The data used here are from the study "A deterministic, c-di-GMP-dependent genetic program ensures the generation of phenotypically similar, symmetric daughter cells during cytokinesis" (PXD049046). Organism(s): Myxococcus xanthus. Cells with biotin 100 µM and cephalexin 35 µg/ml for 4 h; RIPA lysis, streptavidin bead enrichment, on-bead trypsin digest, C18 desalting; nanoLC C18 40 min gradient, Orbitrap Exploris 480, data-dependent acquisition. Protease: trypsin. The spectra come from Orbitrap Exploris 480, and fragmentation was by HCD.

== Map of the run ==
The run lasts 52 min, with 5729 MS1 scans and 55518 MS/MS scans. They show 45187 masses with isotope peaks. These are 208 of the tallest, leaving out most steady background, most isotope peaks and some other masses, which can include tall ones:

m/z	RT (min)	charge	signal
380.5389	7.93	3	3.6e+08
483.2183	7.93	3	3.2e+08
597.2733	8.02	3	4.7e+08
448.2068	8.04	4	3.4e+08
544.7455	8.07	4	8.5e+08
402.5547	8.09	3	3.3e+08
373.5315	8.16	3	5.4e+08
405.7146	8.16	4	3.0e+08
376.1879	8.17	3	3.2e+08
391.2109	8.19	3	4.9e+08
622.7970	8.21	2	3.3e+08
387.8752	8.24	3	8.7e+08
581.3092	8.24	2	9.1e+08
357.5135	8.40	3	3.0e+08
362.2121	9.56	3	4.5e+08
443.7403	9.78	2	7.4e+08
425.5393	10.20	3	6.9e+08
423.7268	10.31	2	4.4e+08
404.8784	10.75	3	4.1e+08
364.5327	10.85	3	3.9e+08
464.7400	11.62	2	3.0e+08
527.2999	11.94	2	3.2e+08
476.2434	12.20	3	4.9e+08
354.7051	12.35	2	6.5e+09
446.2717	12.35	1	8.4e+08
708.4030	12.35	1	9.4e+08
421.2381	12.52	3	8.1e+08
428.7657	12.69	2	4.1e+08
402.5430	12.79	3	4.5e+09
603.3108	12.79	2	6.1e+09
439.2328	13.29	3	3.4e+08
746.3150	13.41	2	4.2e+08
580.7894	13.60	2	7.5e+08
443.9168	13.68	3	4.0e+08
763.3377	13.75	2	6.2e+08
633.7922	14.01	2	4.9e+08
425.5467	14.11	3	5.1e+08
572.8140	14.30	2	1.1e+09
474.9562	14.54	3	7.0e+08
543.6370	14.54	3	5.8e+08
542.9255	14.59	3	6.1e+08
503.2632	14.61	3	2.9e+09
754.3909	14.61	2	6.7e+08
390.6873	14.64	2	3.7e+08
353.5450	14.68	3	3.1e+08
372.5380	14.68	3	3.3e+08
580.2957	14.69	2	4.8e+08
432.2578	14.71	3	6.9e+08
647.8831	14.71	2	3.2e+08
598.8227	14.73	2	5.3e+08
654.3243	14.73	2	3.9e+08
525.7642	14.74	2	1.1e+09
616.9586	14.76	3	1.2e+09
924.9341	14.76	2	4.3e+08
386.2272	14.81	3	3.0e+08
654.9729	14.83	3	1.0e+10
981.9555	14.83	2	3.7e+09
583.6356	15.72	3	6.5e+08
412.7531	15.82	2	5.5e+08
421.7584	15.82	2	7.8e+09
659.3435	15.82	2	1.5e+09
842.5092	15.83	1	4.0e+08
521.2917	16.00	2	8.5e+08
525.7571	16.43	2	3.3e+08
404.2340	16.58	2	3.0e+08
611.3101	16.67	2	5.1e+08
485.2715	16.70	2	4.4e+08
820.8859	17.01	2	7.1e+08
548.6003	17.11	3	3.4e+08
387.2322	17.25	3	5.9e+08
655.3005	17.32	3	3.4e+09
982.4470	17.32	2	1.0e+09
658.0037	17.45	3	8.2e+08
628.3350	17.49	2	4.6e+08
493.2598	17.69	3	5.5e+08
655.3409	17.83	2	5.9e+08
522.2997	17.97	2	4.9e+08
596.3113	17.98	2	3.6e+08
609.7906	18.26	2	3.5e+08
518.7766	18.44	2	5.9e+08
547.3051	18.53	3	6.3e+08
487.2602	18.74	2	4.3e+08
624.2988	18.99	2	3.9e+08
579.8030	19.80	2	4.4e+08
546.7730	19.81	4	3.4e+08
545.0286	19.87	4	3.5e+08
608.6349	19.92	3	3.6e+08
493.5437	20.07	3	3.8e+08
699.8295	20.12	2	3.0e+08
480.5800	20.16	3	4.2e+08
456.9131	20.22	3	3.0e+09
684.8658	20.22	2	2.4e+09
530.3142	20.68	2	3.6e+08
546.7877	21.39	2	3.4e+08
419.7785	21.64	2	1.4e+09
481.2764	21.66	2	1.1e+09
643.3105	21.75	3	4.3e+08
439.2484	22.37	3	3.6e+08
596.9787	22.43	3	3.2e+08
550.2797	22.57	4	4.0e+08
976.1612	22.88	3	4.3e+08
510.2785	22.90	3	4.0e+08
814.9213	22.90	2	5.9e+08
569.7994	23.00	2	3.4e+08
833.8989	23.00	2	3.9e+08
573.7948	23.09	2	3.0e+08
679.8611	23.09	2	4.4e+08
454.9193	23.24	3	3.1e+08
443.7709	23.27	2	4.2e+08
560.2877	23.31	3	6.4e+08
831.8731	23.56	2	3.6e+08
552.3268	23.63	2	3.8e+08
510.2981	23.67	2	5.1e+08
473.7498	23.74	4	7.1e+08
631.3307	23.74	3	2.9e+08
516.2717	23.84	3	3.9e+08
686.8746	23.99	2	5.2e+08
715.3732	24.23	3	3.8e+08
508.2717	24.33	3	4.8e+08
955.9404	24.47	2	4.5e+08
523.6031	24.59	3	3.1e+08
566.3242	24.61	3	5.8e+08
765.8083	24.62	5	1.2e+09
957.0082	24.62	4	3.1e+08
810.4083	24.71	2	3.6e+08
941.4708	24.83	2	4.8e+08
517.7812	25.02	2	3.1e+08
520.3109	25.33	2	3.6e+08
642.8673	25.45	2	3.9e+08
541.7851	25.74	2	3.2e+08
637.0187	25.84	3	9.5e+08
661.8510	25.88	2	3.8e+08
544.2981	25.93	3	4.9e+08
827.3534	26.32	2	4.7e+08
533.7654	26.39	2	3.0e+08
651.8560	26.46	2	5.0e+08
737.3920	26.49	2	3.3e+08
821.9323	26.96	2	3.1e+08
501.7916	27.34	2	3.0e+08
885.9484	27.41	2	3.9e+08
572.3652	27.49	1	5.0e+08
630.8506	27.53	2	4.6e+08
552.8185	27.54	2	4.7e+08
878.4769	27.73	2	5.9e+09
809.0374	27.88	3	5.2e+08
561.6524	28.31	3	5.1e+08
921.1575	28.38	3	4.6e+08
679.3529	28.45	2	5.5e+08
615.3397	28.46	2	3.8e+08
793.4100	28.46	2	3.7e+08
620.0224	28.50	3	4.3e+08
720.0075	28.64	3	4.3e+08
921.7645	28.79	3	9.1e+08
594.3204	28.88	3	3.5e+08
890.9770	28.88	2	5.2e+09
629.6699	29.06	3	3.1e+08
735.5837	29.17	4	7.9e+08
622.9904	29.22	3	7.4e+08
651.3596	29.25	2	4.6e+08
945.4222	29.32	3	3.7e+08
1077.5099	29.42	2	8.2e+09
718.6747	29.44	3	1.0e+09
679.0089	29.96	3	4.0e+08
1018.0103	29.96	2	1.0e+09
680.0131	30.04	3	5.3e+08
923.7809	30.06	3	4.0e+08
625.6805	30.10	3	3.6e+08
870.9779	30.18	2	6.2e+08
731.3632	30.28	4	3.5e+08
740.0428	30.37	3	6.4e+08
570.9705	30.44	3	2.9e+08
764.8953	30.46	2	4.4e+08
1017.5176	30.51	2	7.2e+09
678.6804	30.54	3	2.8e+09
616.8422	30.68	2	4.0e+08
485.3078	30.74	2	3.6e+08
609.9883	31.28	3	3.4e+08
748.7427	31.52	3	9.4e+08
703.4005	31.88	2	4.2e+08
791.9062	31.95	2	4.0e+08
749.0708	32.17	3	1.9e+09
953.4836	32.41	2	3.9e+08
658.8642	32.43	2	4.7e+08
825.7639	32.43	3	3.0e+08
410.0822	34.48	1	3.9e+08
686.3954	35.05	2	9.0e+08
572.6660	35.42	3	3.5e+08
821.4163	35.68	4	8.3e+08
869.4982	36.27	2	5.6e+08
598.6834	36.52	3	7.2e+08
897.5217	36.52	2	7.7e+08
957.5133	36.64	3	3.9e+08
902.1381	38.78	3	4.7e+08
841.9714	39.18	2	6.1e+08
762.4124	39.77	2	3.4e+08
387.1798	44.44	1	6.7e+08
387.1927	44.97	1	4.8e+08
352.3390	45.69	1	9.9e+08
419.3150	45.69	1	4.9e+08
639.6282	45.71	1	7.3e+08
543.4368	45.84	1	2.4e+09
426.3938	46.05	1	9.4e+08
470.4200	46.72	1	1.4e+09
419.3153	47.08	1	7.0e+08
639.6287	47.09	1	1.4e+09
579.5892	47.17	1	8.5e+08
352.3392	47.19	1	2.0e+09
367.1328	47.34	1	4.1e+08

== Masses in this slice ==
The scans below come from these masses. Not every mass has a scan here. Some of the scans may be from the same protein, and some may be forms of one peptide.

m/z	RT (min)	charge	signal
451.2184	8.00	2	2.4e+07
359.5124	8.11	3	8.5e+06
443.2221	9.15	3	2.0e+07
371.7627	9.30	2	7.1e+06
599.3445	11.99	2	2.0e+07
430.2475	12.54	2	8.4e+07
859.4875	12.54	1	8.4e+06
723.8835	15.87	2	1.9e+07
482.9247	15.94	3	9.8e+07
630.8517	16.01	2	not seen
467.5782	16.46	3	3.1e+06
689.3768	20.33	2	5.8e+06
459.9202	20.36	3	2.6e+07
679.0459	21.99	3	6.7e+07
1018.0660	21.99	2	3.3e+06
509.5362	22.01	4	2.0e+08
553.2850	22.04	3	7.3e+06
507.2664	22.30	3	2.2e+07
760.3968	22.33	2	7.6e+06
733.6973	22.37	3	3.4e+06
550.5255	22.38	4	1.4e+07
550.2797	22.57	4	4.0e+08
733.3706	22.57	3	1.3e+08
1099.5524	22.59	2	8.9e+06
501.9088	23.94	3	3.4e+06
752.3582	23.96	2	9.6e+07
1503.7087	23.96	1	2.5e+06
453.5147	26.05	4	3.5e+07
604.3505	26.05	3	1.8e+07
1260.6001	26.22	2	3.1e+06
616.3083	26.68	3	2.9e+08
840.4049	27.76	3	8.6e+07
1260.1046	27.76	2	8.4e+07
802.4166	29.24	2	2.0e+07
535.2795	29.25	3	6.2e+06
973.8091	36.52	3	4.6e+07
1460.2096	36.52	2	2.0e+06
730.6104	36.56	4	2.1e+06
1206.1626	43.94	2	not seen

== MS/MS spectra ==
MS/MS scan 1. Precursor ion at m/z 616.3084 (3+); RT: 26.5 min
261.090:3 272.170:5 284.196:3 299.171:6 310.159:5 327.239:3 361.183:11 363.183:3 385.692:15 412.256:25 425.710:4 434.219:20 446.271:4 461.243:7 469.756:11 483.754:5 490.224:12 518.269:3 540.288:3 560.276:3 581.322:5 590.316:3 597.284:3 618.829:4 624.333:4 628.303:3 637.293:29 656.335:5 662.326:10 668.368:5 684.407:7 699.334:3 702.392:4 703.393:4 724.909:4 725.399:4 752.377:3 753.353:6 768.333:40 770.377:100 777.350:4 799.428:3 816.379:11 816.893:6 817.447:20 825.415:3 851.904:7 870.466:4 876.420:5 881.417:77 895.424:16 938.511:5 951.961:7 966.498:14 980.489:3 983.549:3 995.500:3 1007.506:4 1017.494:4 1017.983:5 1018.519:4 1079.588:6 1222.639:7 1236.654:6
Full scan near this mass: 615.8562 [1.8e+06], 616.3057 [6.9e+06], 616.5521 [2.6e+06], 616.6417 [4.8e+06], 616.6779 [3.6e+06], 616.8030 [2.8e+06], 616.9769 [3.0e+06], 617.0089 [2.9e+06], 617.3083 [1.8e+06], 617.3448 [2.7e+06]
Fragment ions:
  361.183 y3
  385.692 b7++
  425.710 b8-NH3++
  434.219 b8++
  483.754 b9++
  490.224 y4
  637.293 y5
  656.335 b6
  753.353 b7-NH3
  768.333 y6
  770.377 b7
  881.417 y7
  966.498 b9
  980.489 y8
  1079.588 b10
Suggested sequence: AAIRDENPVLMFEGER
Est. probability: 0.50
Lower-ranked matches: AAIRDENPVIMFEGER (prob. 0.50)
The sequence fits with Ile and with Leu.

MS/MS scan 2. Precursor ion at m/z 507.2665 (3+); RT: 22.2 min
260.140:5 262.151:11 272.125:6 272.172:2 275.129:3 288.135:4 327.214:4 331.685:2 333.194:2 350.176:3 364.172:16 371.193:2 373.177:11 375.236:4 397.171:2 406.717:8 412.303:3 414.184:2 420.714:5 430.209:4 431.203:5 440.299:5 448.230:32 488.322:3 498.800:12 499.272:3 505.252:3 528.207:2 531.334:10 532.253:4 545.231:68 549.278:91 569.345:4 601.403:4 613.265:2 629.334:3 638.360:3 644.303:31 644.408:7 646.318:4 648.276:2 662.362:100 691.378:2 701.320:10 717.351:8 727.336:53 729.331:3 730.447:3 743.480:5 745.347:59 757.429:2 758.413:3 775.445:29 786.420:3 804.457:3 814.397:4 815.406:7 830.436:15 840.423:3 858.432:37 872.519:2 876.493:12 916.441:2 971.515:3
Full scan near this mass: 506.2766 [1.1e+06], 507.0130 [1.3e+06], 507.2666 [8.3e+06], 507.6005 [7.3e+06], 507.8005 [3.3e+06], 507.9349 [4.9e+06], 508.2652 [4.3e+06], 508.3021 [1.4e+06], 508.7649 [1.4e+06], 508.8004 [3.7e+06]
Fragment ions:
  260.140 internal TW-CO
  262.151 y2
  288.135 internal TW
  331.685 y5++
  364.172 b7-H2O++
  373.177 b7++
  420.714 b8-H2O++
  430.209 b4
  431.203 y3-NH3
  448.230 y3
  528.207 b5-NH3
  532.253 y4-NH3
  545.231 b5
  549.278 y4
  644.303 b6
  662.362 y5
  717.351 a7
  727.336 b7-H2O
  745.347 b7
  757.429 y6-H2O
  758.413 y6-NH3
  775.445 y6
  830.436 a8
  840.423 b8-H2O
  858.432 b8
  876.493 y7
  971.515 b9
Suggested sequence: REGSDVTIITWSR
Est. probability: 0.99

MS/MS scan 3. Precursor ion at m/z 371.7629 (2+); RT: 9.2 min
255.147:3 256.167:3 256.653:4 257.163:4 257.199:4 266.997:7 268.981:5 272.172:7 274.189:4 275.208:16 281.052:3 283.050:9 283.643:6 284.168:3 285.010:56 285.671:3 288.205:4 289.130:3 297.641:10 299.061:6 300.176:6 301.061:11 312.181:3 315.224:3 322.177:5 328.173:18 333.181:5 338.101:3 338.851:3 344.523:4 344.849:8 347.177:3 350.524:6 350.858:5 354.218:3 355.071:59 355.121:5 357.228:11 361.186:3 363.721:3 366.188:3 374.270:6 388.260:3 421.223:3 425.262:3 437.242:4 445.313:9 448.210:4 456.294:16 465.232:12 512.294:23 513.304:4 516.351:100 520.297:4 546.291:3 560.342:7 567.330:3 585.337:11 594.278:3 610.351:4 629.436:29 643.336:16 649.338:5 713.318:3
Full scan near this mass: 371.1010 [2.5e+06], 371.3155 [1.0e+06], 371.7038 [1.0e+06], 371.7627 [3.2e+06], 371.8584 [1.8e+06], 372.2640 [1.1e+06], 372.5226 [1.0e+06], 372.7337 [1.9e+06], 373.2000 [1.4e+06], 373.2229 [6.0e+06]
Fragment ions:
  256.167 internal IAA
  257.199 y2-H2O
  275.208 y2
  315.224 y6++
  445.313 y4
  516.351 y5
  629.436 y6
Suggested sequence: IIAAVKK
Est. probability: 0.95
Another precursor seems to contribute: RGNHEVM[+15.9949]VR, charge 3, m/z 371.86; its peaks: y2 274.189, b3 328.173, y3 421.223, b4 465.232, b5 594.278, y5 649.338

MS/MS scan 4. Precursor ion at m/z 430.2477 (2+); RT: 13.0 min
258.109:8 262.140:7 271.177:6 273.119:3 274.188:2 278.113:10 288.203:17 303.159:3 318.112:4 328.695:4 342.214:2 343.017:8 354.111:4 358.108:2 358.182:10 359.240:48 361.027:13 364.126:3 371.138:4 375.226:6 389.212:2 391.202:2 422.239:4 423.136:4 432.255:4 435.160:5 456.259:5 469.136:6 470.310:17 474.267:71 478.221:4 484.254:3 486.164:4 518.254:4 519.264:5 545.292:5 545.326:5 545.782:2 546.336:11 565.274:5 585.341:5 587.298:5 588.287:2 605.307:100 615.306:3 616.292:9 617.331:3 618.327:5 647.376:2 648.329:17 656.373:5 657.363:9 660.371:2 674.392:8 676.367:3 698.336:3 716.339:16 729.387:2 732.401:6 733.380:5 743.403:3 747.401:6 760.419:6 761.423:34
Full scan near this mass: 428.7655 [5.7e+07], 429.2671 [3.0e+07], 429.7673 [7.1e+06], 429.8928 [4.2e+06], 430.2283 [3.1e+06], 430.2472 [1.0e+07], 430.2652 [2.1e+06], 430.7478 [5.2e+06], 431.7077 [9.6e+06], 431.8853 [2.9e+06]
Fragment ions:
  262.140 y2
  375.226 y3
  545.326 y5
  656.373 y6-NH3
  743.403 y7-NH3
  760.419 y7
Suggested sequence: VSQGLLDK
Est. probability: 0.90

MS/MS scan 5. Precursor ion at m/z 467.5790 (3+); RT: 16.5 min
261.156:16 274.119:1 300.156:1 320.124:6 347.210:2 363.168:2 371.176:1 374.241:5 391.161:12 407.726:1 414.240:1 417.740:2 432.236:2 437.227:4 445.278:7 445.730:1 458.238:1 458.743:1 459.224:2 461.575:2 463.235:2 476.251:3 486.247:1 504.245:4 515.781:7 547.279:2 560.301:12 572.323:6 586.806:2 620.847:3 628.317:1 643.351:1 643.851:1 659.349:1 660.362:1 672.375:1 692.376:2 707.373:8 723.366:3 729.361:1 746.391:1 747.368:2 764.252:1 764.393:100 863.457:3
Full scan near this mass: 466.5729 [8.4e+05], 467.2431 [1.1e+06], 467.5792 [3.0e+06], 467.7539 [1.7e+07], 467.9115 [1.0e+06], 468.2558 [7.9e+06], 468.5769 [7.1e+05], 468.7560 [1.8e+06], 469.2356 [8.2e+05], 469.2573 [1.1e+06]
Fragment ions:
  371.176 b3
  461.575 p-H2O+++
  515.781 y11++
  572.323 y12++
  620.847 y13++
  628.317 y8
Suggested sequence: C[+57.0215]PIVFRGPGGAGGR
Est. probability: 0.75
Lower-ranked matches: something else (prob. 0.25)
Another precursor seems to contribute: AVGFDAINK, charge 2, m/z 467.75; its peaks: y2 261.156, y3 374.241, y4 445.278, y5 560.301, y6 707.373, y7 764.393, y8 863.457

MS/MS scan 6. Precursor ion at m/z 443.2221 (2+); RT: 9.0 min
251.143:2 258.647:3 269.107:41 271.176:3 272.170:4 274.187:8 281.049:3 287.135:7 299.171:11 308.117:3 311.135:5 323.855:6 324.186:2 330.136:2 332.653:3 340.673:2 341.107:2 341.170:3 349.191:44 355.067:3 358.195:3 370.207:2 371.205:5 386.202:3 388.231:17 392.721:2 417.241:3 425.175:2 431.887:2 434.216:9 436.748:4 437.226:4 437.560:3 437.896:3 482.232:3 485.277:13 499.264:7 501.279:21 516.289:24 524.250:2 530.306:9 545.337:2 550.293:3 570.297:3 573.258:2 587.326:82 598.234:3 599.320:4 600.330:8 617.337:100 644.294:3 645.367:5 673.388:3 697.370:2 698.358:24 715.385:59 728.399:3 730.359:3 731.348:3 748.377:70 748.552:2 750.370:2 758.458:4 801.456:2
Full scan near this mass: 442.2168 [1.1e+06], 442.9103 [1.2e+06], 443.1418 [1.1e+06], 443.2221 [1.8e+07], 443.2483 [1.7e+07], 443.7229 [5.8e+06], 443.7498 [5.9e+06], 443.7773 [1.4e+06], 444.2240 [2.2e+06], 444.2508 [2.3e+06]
Fragment ions:
  269.107 b2
  271.176 y2-NH3
  434.216 p-H2O++
  530.306 y5
  598.234 b6
  599.320 y6-H2O
  617.337 y6
  730.359 y7-H2O
  731.348 y7-NH3
  748.377 y7
Suggested sequence: HMSGGQLR
Est. probability: 0.99
Another precursor seems to contribute: GLQAQNVR, charge 2, m/z 443.25; its peaks: y2 274.187, b3 299.171, b4 370.207, y3 388.231, y4 516.289, y5 587.326, y6 715.385

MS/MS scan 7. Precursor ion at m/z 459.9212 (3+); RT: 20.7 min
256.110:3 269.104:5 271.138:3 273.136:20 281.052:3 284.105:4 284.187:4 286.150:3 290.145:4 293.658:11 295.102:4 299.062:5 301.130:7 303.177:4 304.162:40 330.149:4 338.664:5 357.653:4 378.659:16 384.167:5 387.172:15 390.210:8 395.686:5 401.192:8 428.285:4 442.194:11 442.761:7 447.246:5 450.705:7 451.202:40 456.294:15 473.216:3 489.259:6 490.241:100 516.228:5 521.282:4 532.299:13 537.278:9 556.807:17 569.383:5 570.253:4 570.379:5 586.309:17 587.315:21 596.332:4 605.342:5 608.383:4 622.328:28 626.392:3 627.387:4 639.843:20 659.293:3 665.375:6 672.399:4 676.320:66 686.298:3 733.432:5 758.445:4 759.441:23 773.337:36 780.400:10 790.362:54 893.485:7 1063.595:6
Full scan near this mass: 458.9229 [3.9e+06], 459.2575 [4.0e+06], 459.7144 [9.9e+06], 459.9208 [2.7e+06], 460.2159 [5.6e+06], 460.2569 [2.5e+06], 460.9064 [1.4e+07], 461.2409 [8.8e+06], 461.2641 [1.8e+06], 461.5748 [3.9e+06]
Compared with scan 4, this peptide measures about 518.26 Da heavier. Moved by the same mass: scan 4's y2 to 780.400 (y7 here), y3 to 893.485 (y8 here), y5 to 1063.595 (y10 here).
Fragment ions:
  390.210 y4
  447.246 y8++
  532.299 y10++
  537.278 y5
  596.332 y11++
  639.843 y12++
  665.375 y6
  780.400 y7
  893.485 y8
  1063.595 y10
Suggested sequence: VSQGLLDKFGSAR
Est. probability: 0.90

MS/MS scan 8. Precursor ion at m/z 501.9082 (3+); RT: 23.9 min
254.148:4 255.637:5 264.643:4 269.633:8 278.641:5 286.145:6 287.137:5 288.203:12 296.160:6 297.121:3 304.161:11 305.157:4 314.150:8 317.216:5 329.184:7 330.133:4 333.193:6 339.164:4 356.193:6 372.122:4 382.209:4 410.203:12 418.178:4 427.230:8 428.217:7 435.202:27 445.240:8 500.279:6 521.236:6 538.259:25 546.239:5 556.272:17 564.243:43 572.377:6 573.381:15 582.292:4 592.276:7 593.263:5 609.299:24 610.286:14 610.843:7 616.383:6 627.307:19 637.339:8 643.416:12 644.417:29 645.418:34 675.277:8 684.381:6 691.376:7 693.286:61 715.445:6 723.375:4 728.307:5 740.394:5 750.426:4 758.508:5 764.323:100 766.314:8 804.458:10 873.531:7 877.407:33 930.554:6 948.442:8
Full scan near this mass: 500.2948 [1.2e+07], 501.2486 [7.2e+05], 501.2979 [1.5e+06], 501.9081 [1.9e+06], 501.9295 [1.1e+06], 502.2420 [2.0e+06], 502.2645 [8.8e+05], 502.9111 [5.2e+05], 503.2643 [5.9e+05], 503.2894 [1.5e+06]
Fragment ions:
  287.137 y2-NH3
  296.160 b3-H2O
  304.161 y2
  356.193 internal LNQ
  410.203 b4-H2O
  418.178 y3-NH3
  427.230 internal ALNQ
  428.217 b4
  435.202 y3
  538.259 b5-H2O
  546.239 y4-H2O
  556.272 b5
  564.243 y4
  609.299 b6-H2O
  610.286 b6-NH3
  627.307 b6
  675.277 y5-H2O
  693.286 y5
  740.394 b7
  764.323 y6
  877.407 y7
  948.442 y8
Suggested sequence: EALNQALAEEMER
Est. probability: 0.99

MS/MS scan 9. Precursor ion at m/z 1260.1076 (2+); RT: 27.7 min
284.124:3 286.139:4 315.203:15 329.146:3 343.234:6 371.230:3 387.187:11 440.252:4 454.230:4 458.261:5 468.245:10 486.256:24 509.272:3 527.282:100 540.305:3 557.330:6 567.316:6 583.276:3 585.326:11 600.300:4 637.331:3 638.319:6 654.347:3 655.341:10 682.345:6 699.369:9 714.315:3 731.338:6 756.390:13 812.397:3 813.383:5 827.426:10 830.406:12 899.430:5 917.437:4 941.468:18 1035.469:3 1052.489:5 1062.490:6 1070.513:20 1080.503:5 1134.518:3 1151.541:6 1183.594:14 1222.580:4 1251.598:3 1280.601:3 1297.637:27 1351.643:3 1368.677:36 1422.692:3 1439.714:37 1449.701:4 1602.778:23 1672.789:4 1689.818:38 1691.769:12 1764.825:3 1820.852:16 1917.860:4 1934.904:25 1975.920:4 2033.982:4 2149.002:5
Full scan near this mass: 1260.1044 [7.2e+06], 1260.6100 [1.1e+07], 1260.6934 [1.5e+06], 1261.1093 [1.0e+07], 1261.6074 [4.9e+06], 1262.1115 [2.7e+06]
Fragment ions:
  284.124 internal PDA
  286.139 internal GLD
  315.203 y3
  329.146 internal DVN
  343.234 a4
  371.230 b4
  387.187 internal TGLD
  458.261 a5
  468.245 b5-H2O
  486.256 b5
  509.272 y5-H2O
  527.282 y5
  557.330 a6
  567.316 b6-H2O
  585.326 b6
  637.331 y6-H2O
  638.319 y6-NH3
  655.341 y6
  682.345 b7-NH3
  699.369 b7
  756.390 y7
  812.397 b8-H2O
  813.383 b8-NH3
  827.426 y8
  830.406 b8
  899.430 b9-H2O
  917.437 b9
  941.468 y9
  1062.490 b10-H2O
  1070.513 y10
  1080.503 b10
  1134.518 b11-NH3
  1151.541 b11
  1183.594 y11
  1222.580 b12
  1251.598 p-NH3++
  1280.601 y12-NH3
  1297.637 y12
  1351.643 y13-NH3
  1368.677 y13
  1422.692 y14-NH3
  1439.714 y14
  1449.701 b14
  1602.778 y15
  1672.789 y16-NH3
  1689.818 y16
  1820.852 y17
  1917.860 y18-NH3
  1934.904 y18
  1975.920 b19-NH3
  2149.002 y20
Suggested sequence: VTGLDVNMSYAANLENATQPDAPK
Est. probability: 0.99

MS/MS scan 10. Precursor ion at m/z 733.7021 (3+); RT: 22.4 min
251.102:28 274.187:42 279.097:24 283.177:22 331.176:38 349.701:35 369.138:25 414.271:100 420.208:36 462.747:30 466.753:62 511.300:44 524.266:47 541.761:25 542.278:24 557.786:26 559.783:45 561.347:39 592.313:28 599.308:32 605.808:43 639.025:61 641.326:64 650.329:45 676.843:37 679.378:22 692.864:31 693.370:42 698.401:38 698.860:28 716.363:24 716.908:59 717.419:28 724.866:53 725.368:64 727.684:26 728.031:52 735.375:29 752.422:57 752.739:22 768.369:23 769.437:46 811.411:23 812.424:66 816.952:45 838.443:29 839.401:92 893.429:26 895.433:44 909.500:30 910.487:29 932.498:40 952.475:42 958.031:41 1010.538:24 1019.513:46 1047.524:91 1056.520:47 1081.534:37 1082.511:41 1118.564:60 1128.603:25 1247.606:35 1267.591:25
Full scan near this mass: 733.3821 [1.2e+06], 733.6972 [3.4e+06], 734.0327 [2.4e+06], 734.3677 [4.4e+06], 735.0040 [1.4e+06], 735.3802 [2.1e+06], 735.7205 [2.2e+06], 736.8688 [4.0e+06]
Fragment ions:
  251.102 internal N[+0.9840]Y-CO
  279.097 internal N[+0.9840]Y
  349.701 y6++
  414.271 y4
  420.208 b8++
  466.753 y8++
  524.266 y9++
  559.783 y10++
  561.347 y5
  698.401 y6
  716.363 y13++
  727.684 p-H2O+++
  728.031 p-NH3+++
  752.422 y7-NH3
  768.369 b7
  769.437 y7
  811.411 a8
  839.401 b8
  893.429 b16++
  932.498 y8
  952.475 b9
  1047.524 y9
  1081.534 b10
  1118.564 y10
  1247.606 y11
  1267.591 b12
Suggested sequence: LSSQHSQALEAN[+0.9840]YAHFPGLK
Est. probability: 0.99

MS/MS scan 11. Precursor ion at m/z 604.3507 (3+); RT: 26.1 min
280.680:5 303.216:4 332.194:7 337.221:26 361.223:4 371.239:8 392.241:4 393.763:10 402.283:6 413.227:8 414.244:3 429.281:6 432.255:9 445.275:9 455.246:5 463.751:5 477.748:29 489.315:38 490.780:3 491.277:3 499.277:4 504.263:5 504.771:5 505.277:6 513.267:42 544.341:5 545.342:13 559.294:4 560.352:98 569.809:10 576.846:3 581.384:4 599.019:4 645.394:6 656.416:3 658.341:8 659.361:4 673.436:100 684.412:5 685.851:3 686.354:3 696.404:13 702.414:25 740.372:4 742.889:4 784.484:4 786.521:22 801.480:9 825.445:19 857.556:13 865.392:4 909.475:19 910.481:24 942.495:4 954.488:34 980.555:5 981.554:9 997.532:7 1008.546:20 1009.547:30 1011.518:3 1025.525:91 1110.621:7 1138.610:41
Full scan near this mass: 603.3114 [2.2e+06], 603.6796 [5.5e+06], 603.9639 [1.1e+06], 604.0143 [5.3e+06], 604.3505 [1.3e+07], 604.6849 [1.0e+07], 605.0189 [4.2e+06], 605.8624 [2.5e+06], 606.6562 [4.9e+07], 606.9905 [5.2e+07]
Fragment ions:
  280.680 y5++
  303.216 y2
  337.221 y6++
  371.239 b3
  393.763 y7++
  402.283 y3
  413.227 b7++
  414.244 internal ASVR
  429.281 y8++
  477.748 b8++
  489.315 y4
  504.263 b9-H2O++
  513.267 b9++
  560.352 y5
  569.809 b10++
  673.436 y6
  696.404 b6
  786.521 y7
  825.445 b7
  857.556 y8
  954.488 b8
  997.532 a9
  1025.525 b9
  1110.621 a10
  1138.610 b10
Suggested sequence: TLRPLDEEAILASVRK
Est. probability: 0.99
Another precursor seems to contribute: DSSLRVPPGVVGTVINAK, charge 3, m/z 603.68; its peaks: y3 332.194, y4 445.275, y6 645.394, y7 702.414, y8 801.480, b9 909.475, b10 1008.546

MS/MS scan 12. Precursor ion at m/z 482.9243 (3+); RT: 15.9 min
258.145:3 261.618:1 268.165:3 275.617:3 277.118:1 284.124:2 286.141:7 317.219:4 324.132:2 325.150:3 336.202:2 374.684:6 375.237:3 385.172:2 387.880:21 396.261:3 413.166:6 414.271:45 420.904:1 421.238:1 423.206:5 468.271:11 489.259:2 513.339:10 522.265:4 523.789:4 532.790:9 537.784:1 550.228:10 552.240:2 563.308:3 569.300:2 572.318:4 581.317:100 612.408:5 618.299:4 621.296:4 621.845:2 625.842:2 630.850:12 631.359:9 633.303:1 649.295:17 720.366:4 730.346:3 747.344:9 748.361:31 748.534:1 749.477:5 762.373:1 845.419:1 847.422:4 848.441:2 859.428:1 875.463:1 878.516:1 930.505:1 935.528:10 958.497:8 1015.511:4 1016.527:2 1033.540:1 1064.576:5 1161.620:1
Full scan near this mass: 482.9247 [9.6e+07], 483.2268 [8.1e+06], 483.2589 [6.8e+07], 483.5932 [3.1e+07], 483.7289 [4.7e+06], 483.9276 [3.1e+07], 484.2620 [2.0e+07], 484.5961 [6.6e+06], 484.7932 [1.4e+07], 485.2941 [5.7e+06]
Fragment ions:
  258.145 a3
  268.165 internal PLG
  284.124 internal PEG
  286.141 b3
  317.219 y3
  324.132 internal GEH
  336.202 internal HVV
  375.237 y7++
  387.880 y11+++
  396.261 y4-H2O
  413.166 internal PEGE
  414.271 y4
  420.904 y12+++
  421.238 y12+++ 13C
  468.271 y9++
  513.339 y5
  523.789 y10-H2O++
  532.790 y10++
  550.228 internal PEGEH
  572.318 y11-H2O++
  581.317 y11++
  612.408 y6
  621.845 y12-H2O++
  630.850 y12++
  649.295 internal PEGEHV
  749.477 y7
  878.516 y8
  935.528 y9
  1064.576 y10
  1161.620 y11
Suggested sequence: GEVPEGEHVVPLGK
Est. probability: 0.99

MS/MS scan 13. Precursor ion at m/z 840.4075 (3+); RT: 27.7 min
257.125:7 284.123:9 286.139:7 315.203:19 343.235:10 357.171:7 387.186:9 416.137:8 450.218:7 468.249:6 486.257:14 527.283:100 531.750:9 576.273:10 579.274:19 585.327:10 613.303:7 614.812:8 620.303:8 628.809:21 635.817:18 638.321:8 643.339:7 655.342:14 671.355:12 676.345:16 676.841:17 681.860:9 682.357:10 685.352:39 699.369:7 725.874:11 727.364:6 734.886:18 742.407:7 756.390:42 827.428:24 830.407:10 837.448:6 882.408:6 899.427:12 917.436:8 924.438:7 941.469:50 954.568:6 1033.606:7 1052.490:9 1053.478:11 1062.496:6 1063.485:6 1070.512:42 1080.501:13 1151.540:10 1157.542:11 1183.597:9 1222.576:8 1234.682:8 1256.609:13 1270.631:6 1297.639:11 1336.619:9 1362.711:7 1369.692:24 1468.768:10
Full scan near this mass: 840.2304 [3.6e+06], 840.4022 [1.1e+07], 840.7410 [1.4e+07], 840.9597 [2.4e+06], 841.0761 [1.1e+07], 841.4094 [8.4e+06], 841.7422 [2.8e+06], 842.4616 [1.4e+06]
Same neutral mass as scan 9, in a different charge state and at about the same time. Recurring here: that scan's y5, y6, y7, y8, y9, y10, y11 and y12.
Fragment ions:
  257.125 internal AAN
  284.123 internal PDA
  286.139 internal GLD
  315.203 y3
  387.186 internal TGLD
  468.249 b5-H2O
  486.257 b5
  527.283 y5
  585.327 b6
  638.321 y6-NH3
  655.342 y6
  699.369 b7
  756.390 y7
  827.428 y8
  830.407 b8
  899.427 b9-H2O
  917.436 b9
  924.438 y9-NH3
  941.469 y9
  1053.478 y10-NH3
  1062.496 b10-H2O
  1063.485 b10-NH3
  1070.512 y10
  1080.501 b10
  1151.540 b11
  1183.597 y11
  1222.576 b12
  1297.639 y12
  1336.619 b13
Suggested sequence: VTGLDVNMSYAANLENATQPDAPK
Est. probability: 0.99

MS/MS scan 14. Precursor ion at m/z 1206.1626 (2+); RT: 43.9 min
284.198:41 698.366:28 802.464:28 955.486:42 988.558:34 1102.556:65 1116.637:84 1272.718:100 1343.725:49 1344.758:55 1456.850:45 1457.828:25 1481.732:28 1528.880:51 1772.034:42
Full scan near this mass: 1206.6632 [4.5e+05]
Fragment ions:
  284.198 b3
  698.366 b7
  802.464 y7
  955.486 b9
  988.558 y9
  1116.637 y11
  1272.718 y13
  1456.850 y15
Suggested sequence: AVIVEEGWALAGVGASVVDIIQSK
Est. probability: 0.90

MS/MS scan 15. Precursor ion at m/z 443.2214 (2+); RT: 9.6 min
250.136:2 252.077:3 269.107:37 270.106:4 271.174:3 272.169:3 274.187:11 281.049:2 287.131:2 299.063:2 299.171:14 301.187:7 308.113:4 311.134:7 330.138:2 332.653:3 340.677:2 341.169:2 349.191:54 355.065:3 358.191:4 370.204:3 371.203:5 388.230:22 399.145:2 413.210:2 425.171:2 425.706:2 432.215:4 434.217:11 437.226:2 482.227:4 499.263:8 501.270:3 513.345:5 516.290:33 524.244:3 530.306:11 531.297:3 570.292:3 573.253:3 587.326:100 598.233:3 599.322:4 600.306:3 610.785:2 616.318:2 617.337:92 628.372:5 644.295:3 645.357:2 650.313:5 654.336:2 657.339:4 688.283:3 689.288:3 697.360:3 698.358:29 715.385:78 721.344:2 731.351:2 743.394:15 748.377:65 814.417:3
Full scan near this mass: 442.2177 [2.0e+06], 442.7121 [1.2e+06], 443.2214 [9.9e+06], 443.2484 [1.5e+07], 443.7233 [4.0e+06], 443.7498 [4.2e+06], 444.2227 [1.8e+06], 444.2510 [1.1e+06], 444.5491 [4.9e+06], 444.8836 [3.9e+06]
Same precursor as scan 6. The peaks in common include scan 6's b2, y5, y6 and y7.
Fragment ions:
  269.107 b2
  271.174 y2-NH3
  330.138 internal SGGQ
  434.217 p-H2O++
  530.306 y5
  599.322 y6-H2O
  600.306 y6-NH3
  617.337 y6
  731.351 y7-NH3
  748.377 y7
Suggested sequence: HMSGGQLR
Est. probability: 0.99
Another precursor seems to contribute: GLQAQNVR, charge 2, m/z 443.25; its peaks: y2 274.187, b3 299.171, y3 388.230, y4 516.290, y5 587.326, y6 715.385

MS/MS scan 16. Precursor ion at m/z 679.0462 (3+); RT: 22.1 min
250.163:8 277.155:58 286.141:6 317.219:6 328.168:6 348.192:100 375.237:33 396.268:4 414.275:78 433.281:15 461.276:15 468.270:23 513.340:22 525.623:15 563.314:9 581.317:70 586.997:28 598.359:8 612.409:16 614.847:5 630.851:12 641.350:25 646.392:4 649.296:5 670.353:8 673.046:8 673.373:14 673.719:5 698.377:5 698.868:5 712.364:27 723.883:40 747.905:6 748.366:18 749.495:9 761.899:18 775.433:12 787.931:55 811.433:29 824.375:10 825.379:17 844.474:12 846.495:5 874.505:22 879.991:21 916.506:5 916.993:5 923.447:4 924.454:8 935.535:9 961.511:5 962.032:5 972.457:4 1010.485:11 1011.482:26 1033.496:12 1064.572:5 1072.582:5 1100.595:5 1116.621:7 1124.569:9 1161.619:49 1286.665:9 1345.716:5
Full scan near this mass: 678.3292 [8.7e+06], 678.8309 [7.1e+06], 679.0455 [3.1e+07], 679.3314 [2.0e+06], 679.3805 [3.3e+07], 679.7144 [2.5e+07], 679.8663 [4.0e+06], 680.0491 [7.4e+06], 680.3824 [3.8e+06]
Against scan 12, the neutral mass is about 588.37 Da heavier. Recurring here: scan 12's y6, y7++, y9, y9++, y10, y11, y11++ and y12++. Shifted by that mass: that scan's b3 to 874.505 (b8 here).
Fragment ions:
  277.155 b2
  286.141 internal GEV
  317.219 y3
  348.192 b3
  375.237 y7++
  414.275 y4
  433.281 a4
  461.276 b4
  468.270 y9++
  513.340 y5
  563.314 y16+++
  581.317 y11++
  586.997 y17+++
  612.409 y6
  630.851 y12++
  641.350 y18+++
  646.392 b6
  649.296 internal PEGEHV
  673.046 p-H2O+++
  673.373 p-NH3+++
  712.364 b13++
  723.883 y14++
  761.899 b14++
  775.433 b7
  787.931 y15++
  811.433 b15++
  844.474 y16++
  874.505 b8
  879.991 y17++
  916.506 b17++
  935.535 y9
  1064.572 y10
  1100.595 b10
  1161.619 y11
  1286.665 b12
Suggested sequence: LYAIKGEVPEGEHVVPLGK
Est. probability: 0.99

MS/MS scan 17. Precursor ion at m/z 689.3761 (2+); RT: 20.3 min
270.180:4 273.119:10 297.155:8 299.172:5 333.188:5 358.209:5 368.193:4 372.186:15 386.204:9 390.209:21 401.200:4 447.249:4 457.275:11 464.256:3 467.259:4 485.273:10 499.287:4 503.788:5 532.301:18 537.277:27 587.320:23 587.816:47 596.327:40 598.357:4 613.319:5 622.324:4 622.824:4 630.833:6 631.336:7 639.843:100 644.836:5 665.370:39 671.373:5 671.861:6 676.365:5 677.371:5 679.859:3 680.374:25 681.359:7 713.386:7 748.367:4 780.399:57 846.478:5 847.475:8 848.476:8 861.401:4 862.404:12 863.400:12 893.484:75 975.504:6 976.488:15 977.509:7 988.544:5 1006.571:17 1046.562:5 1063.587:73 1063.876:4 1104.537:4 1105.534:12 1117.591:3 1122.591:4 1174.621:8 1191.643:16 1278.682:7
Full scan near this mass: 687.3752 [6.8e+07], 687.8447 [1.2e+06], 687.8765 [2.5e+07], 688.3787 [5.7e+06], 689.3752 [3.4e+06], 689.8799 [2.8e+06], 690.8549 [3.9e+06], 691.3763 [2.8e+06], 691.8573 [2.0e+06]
Same neutral mass as scan 7, at another charge and at about the same time. Recurring here: that scan's y6, y7, y8, y8++, y10, y10++, y11++ and y12++.
Fragment ions:
  273.119 internal SQG
  297.155 b3-H2O
  299.172 internal QGL
  333.188 y3
  372.186 b4
  386.204 internal SQGL
  390.209 y4
  447.249 y8++
  457.275 a5
  467.259 b5-H2O
  485.273 b5
  503.788 y9++
  532.301 y10++
  537.277 y5
  587.320 y11-H2O++
  587.816 y11-NH3++
  596.327 y11++
  598.357 b6
  630.833 y12-H2O++
  631.336 y12-NH3++
  639.843 y12++
  665.370 y6
  680.374 p-H2O++
  713.386 b7
  780.399 y7
  893.484 y8
  988.544 b9
  1006.571 y9
  1046.562 y10-NH3
  1063.587 y10
  1174.621 y11-NH3
  1191.643 y11
  1278.682 y12
Suggested sequence: VSQGLLDKFGSAR
Est. probability: 0.99

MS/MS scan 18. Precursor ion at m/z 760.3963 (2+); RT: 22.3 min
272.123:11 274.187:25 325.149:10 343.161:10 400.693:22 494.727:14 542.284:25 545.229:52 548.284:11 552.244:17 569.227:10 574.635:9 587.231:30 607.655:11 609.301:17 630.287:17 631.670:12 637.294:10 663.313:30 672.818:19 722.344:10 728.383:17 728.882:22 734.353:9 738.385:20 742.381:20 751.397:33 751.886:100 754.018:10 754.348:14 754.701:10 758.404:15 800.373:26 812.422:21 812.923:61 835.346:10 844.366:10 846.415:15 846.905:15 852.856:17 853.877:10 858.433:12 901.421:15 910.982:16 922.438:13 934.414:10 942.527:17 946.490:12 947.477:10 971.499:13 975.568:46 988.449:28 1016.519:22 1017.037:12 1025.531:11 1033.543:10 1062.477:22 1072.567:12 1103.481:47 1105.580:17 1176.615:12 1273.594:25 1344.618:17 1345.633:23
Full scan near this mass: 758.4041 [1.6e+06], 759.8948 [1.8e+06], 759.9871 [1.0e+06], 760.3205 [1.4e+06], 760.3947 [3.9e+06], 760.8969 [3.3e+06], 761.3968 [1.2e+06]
Same neutral mass as scan 2, at another charge and at about the same time. Shared peaks include that scan's b5, b8 and b9.
Fragment ions:
  545.229 b5
  609.301 y11-NH3++
  751.397 p-H2O++
  751.886 p-NH3++
  858.433 b8
  971.499 b9
  975.568 y8
  1072.567 b10
Suggested sequence: REGSDVTIITWSR
Est. probability: 0.90

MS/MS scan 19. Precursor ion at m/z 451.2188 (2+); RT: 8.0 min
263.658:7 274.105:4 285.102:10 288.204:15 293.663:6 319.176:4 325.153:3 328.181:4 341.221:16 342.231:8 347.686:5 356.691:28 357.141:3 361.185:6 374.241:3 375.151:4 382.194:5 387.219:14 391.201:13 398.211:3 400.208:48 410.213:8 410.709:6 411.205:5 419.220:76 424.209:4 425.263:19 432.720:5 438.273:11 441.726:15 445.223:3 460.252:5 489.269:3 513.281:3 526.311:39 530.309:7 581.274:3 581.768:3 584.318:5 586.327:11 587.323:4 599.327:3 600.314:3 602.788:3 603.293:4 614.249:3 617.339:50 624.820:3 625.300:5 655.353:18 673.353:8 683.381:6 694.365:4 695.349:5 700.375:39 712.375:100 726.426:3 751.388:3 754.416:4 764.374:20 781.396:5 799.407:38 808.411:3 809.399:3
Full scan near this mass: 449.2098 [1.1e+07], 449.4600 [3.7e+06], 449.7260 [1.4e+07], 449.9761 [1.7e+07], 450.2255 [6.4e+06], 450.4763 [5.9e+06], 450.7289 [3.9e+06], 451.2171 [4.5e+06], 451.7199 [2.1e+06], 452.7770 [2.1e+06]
Against scan 6, this peptide measures about 15.99 Da heavier. The peaks in common include scan 6's y5 and y6. Moved by the same mass: scan 6's b2 to 285.102, y7 to 764.374.
Fragment ions:
  285.102 b2
  288.204 y2
  419.220 p-CH4SO++
  513.281 y5-NH3
  530.309 y5
  599.327 y6-H2O
  600.314 y6-NH3
  617.339 y6
  700.375 y7-CH4SO
  764.374 y7
Suggested sequence: HM[+15.9949]SGGQLR
Est. probability: 0.90

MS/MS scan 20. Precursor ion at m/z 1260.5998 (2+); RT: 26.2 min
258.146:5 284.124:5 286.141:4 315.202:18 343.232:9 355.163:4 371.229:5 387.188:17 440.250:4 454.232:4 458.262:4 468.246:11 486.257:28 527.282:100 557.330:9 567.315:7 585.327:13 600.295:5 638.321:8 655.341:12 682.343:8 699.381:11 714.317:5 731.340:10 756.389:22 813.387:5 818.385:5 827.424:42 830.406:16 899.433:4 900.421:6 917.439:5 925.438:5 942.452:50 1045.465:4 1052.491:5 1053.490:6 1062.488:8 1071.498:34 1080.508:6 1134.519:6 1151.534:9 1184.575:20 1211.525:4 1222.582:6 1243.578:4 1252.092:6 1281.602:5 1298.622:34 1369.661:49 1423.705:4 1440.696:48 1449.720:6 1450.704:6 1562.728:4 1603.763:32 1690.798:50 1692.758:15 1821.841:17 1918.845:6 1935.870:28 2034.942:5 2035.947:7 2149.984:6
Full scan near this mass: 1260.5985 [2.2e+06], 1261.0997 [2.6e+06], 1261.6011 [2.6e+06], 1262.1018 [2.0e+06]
Compared with scan 13, this peptide measures about 0.98 Da heavier. Recurring here: that scan's b10, b11, b12, y3, y5, y6, y7 and y8. Moved by the same mass: scan 13's y9 to 942.452, y10 to 1071.498, y11 to 1184.575, y12 to 1298.622.
Fragment ions:
  258.146 b3
  284.124 internal PDA
  286.141 internal GLD
  315.202 y3
  343.232 a4
  371.229 b4
  387.188 internal TGLD
  458.262 a5
  468.246 b5-H2O
  486.257 b5
  527.282 y5
  557.330 a6
  567.315 b6-H2O
  585.327 b6
  638.321 y6-NH3
  655.341 y6
  682.343 b7-NH3
  756.389 y7
  813.387 b8-NH3
  827.424 y8
  830.406 b8
  899.433 b9-H2O
  900.421 b9-NH3
  917.439 b9
  925.438 y9-NH3
  942.452 y9
  1053.490 y10-H2O
  1062.488 b10-H2O
  1071.498 y10
  1080.508 b10
  1134.519 b11-NH3
  1151.534 b11
  1184.575 y11
  1222.582 b12
  1252.092 p-NH3++
  1281.602 y12-NH3
  1298.622 y12
  1369.661 y13
  1440.696 y14
  1449.720 b14
  1603.763 y15
  1690.798 y16
  1821.841 y17
  1918.845 y18-NH3
  1935.870 y18
  2034.942 y19
  2035.947 y19 13C
  2149.984 y20
Suggested sequence: VTGLDVNMSYAANLEN[+0.9840]ATQPDAPK
Est. probability: 0.99

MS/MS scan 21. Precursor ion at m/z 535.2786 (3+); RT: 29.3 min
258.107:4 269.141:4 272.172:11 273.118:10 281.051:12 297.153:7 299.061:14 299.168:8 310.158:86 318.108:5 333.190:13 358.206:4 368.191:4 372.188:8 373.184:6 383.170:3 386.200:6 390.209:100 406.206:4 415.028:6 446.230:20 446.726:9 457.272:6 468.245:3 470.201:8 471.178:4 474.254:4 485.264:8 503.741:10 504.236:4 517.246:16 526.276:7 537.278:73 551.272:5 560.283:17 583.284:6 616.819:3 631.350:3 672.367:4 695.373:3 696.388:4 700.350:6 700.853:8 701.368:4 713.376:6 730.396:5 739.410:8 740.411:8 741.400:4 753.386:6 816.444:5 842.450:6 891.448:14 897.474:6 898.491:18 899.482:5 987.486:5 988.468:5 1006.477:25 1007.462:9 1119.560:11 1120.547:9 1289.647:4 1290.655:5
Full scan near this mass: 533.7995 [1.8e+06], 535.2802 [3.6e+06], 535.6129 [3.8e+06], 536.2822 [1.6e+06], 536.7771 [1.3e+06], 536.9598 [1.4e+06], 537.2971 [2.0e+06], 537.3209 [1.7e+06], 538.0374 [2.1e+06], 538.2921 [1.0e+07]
Compared with scan 7, the neutral mass is about 226.07 Da heavier. Shared peaks include scan 7's y4 and y5. Moved by the same mass, divided by the ion's charge: scan 7's y6 to 891.448, y7 to 1006.477, y8 to 1119.560, y8++ to 560.283, y10 to 1289.647.
Fragment ions:
  269.141 y5++
  273.118 internal SQG
  297.153 b3-H2O
  299.168 internal QGL
  333.190 y3
  372.188 b4
  373.184 y4-NH3
  386.200 internal SQGL
  390.209 y4
  446.230 y6++
  457.272 a5
  468.245 b5-NH3
  485.264 b5
  503.741 y7++
  537.278 y5
  551.272 y8-H2O++
  560.283 y8++
  616.819 y9++
  695.373 b7-H2O
  700.350 y11-H2O++
  700.853 y11-NH3++
  713.376 b7
  891.448 y6
  988.468 y7-H2O
  1006.477 y7
  1119.560 y8
  1289.647 y10
  1290.655 y10 13C
Suggested sequence: VSQGLLDK[+226.0776]FGSAR
Est. probability: 0.90

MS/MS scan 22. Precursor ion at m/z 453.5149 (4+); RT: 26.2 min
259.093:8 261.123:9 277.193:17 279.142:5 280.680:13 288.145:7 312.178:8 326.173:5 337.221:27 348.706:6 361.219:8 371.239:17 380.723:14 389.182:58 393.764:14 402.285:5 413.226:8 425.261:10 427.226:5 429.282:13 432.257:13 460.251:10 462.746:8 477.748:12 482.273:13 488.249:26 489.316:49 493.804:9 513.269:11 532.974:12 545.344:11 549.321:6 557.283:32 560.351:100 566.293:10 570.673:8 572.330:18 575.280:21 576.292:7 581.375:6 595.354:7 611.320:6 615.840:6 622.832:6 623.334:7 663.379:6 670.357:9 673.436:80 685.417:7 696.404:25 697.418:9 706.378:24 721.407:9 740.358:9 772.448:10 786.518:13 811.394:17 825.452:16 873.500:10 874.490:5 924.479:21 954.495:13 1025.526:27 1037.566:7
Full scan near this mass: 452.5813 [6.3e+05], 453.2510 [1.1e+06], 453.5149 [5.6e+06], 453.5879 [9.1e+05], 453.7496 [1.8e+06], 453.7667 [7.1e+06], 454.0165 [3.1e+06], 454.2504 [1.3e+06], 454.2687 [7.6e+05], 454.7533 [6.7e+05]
The same neutral mass as scan 11, in a different charge state and at about the same time. Shared peaks include that scan's y4, y5, y5++, y6, y6++, y7, y7++ and y8++.
Fragment ions:
  259.093 internal EE
  280.680 y5++
  326.173 internal PLD
  337.221 y6++
  348.706 b6++
  371.239 b3
  393.764 y7++
  402.285 y3
  413.226 b7++
  429.282 y8++
  477.748 b8++
  482.273 internal RPLD
  489.316 y4
  493.804 y9++
  513.269 b9++
  532.974 y14+++
  549.321 y10-H2O++
  560.351 y5
  570.673 y15+++
  581.375 b5
  615.840 y11++
  663.379 y12-H2O++
  673.436 y6
  696.404 b6
  786.518 y7
  825.452 b7
  954.495 b8
  1025.526 b9
Suggested sequence: TLRPLDEEAILASVRK
Est. probability: 0.99

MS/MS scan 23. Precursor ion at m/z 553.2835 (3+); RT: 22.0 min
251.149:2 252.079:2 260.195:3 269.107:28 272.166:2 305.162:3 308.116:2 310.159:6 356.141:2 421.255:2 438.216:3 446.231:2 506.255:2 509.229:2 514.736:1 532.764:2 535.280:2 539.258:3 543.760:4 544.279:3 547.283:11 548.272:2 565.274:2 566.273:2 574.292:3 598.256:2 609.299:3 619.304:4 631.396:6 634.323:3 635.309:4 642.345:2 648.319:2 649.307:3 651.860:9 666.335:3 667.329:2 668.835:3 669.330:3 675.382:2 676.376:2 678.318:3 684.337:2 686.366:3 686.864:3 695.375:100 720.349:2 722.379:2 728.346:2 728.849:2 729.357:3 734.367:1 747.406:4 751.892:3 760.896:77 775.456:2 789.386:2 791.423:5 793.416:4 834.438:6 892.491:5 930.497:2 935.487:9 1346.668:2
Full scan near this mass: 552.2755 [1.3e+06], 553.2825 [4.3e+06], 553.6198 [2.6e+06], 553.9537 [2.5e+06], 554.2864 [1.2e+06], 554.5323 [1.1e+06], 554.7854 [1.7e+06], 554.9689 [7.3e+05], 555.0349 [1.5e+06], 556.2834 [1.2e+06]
Fragment ions:
  269.107 b2
  305.162 y2-NH3
  356.141 b3
  421.255 y3
  547.283 p-H2O+++
  619.304 b11++
  631.396 y5
  651.860 y11++
  668.835 b12++
  686.366 y12-H2O++
  686.864 y12-NH3++
  695.375 y12++
  751.892 y13-H2O++
  760.896 y13++
  791.423 y6
  930.497 y7-NH3
Suggested sequence: HMSGGQLRC[+57.0215]PIVFR
Est. probability: 0.99
Another precursor seems to contribute: GITSIQMDIK, charge 2, m/z 553.30; its peaks: y2 260.195, y5 634.323, y6 747.406, y7 834.438, y8 935.487

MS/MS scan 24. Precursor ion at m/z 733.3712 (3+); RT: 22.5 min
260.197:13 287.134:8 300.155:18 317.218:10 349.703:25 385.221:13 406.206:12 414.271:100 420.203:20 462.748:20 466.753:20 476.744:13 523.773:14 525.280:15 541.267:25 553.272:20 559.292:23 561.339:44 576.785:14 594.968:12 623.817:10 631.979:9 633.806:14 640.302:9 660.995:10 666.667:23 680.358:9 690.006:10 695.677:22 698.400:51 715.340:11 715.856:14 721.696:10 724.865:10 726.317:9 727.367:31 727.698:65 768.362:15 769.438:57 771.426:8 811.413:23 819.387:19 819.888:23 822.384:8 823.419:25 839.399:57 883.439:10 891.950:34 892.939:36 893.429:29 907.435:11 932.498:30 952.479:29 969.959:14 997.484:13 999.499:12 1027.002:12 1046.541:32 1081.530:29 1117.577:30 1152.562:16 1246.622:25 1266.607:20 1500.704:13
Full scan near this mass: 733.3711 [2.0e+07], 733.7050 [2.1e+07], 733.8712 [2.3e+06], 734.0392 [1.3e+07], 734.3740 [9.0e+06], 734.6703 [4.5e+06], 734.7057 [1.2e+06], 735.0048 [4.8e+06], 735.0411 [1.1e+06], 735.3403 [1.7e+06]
Against scan 10, the neutral mass is about 0.99 Da lighter. Recurring here: that scan's b10, y4, y5, y6, y6++, y7, y8 and y8++. Moved by the same mass, divided by the ion's charge: scan 10's b12 to 1266.607, y9 to 1046.541, y9++ to 523.773, y10 to 1117.577, y10++ to 559.292.
Fragment ions:
  260.197 y2
  287.134 internal SQA
  317.218 y3
  349.703 y6++
  385.221 y7++
  414.271 y4
  420.203 b8++
  466.753 y8++
  476.744 b9++
  523.773 y9++
  525.280 a5
  541.267 b10++
  553.272 b5
  559.292 y10++
  561.339 y5
  576.785 b11++
  623.817 y11++
  633.806 b12++
  640.302 b6
  666.667 y18+++
  680.358 y12++
  695.677 y19+++
  698.400 y6
  715.340 b13++
  727.367 p-H2O+++
  727.698 p-NH3+++
  768.362 b7
  769.438 y7
  819.387 b15++
  819.888 b15++ 13C
  823.419 y15++
  839.399 b8
  883.439 y16-NH3++
  891.950 y16++
  932.498 y8
  952.479 b9
  969.959 b18++
  999.499 y18++
  1046.541 y9
  1081.530 b10
  1117.577 y10
  1152.562 b11
  1246.622 y11
  1266.607 b12
  1500.704 b14
Suggested sequence: LSSQHSQALEANYAHFPGLK
Est. probability: 0.99

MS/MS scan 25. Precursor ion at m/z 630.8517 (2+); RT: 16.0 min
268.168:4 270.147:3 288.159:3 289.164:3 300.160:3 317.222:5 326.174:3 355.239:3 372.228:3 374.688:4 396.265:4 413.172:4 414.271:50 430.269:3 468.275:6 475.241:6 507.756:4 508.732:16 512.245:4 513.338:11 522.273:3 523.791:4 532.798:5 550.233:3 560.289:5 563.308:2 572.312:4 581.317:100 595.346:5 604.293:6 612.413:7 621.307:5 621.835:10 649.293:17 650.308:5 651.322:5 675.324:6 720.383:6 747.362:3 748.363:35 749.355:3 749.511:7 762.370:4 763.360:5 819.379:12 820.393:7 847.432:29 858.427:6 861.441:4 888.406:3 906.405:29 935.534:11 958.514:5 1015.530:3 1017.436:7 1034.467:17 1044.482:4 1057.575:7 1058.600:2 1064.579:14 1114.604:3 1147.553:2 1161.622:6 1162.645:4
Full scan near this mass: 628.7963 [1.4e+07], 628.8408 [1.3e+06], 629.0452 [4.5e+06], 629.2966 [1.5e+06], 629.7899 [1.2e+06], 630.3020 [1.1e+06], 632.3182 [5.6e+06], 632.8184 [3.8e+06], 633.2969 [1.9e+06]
Relative to scan 12, this peptide measures about 186.06 Da lighter. The peaks in common include that scan's y5, y6, y9, y9++, y10, y10++, y11 and y11++.
Fragment ions:
  268.168 internal PLG
  317.222 y3
  326.174 b3
  374.688 b7++
  396.265 y4-H2O
  413.172 internal PEGE
  414.271 y4
  468.275 y9++
  512.245 b5
  513.338 y5
  523.791 y10-H2O++
  532.798 y10++
  550.233 internal PEGEH
  572.312 y11-H2O++
  581.317 y11++
  612.413 y6
  621.307 a6
  621.835 p-H2O++
  649.293 b6
  748.363 b7
  847.432 b8
  935.534 y9
  1057.575 b10
  1064.579 y10
  1114.604 b11
  1161.622 y11
Suggested sequence: VPEGEHVVPLGK
Est. probability: 0.99

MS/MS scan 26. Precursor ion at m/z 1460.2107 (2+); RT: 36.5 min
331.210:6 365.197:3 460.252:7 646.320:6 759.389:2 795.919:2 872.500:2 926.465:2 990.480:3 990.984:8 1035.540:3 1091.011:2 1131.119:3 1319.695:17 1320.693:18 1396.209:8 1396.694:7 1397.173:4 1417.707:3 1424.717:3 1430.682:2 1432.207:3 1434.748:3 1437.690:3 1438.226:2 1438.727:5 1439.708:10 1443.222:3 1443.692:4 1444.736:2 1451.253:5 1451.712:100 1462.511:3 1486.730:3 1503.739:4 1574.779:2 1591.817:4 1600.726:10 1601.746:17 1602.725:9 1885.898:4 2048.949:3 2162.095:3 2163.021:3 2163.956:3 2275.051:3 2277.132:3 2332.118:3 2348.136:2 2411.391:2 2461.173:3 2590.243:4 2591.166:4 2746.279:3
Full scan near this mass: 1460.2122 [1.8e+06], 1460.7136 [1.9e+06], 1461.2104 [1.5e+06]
Fragment ions:
  331.210 y3
  460.252 y4
  646.320 y6
  759.389 y7
  795.919 y14++
  872.500 y8
  990.480 y17++
  1035.540 y9
  1319.695 y12
  1320.693 y12 13C
  1417.707 y13-NH3
  1434.748 y13
  1451.712 p-NH3++
  1600.726 b14
  2163.021 y19-NH3
Suggested sequence: EALNQALAEEMERDANVYLIGEEVGR
Est. probability: 0.90

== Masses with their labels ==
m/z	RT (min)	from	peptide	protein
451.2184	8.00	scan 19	HM[+15.9949]SGGQLR	pdhB
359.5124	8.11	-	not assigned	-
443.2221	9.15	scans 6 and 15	HMSGGQLR	pdhB
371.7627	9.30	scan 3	IIAAVKK	pdhB
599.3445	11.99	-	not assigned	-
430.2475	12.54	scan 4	VSQGLLDK	pdhB
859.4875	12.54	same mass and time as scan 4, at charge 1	VSQGLLDK	pdhB
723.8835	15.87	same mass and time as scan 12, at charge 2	GEVPEGEHVVPLGK	pdhB
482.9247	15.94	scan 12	GEVPEGEHVVPLGK	pdhB
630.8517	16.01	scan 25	VPEGEHVVPLGK	pdhB
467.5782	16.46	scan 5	C[+57.0215]PIVFRGPGGAGGR (uncertain)	pdhB, if the peptide is right
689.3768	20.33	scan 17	VSQGLLDKFGSAR	pdhB
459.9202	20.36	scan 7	VSQGLLDKFGSAR	pdhB
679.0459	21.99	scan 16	LYAIKGEVPEGEHVVPLGK	pdhB
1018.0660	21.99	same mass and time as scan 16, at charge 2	LYAIKGEVPEGEHVVPLGK	pdhB
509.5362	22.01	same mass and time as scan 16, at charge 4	LYAIKGEVPEGEHVVPLGK	pdhB
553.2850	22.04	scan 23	HMSGGQLRC[+57.0215]PIVFR	pdhB
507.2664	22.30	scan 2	REGSDVTIITWSR	pdhB
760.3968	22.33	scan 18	REGSDVTIITWSR	pdhB
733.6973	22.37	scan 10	LSSQHSQALEAN[+0.9840]YAHFPGLK	pdhB
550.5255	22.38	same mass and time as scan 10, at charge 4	LSSQHSQALEAN[+0.9840]YAHFPGLK	pdhB
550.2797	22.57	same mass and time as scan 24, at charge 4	LSSQHSQALEANYAHFPGLK	pdhB
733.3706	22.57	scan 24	LSSQHSQALEANYAHFPGLK	pdhB
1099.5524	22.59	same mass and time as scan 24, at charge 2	LSSQHSQALEANYAHFPGLK	pdhB
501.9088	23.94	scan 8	EALNQALAEEMER	pdhB
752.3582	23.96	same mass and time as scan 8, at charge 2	EALNQALAEEMER	pdhB
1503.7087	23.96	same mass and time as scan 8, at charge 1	EALNQALAEEMER	pdhB
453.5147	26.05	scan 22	TLRPLDEEAILASVRK	pdhB
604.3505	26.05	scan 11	TLRPLDEEAILASVRK	pdhB
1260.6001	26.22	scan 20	VTGLDVNMSYAANLEN[+0.9840]ATQPDAPK	pdhB
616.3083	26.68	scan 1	AAIRDENPVLMFEGER (I or L uncertain)	pdhB
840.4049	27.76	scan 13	VTGLDVNMSYAANLENATQPDAPK	pdhB
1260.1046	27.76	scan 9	VTGLDVNMSYAANLENATQPDAPK	pdhB
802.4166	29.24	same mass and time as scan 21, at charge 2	VSQGLLDK[+226.0776]FGSAR	pdhB
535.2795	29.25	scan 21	VSQGLLDK[+226.0776]FGSAR	pdhB
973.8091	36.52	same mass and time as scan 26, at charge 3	EALNQALAEEMERDANVYLIGEEVGR	pdhB
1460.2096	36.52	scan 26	EALNQALAEEMERDANVYLIGEEVGR	pdhB
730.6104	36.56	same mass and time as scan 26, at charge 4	EALNQALAEEMERDANVYLIGEEVGR	pdhB
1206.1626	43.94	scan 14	AVIVEEGWALAGVGASVVDIIQSK	pdhB

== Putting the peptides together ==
- Scans 1, 2, 3, 4, 6, 7, 8, 9, 10, 11, 12, 13, 14, 15, 16, 17, 18, 19, 20, 21, 22, 23, 24, 25 and 26: 16 peptides of Pyruvate dehydrogenase beta subunit (pdhB, Q6ZZC5). These scans cover residues 8-33, 40-52, 103-116, 125-144, 160-194, 199-211, 237-252, 256-279 and 291-321 of its 328 residues. Scan 5 may belong here too.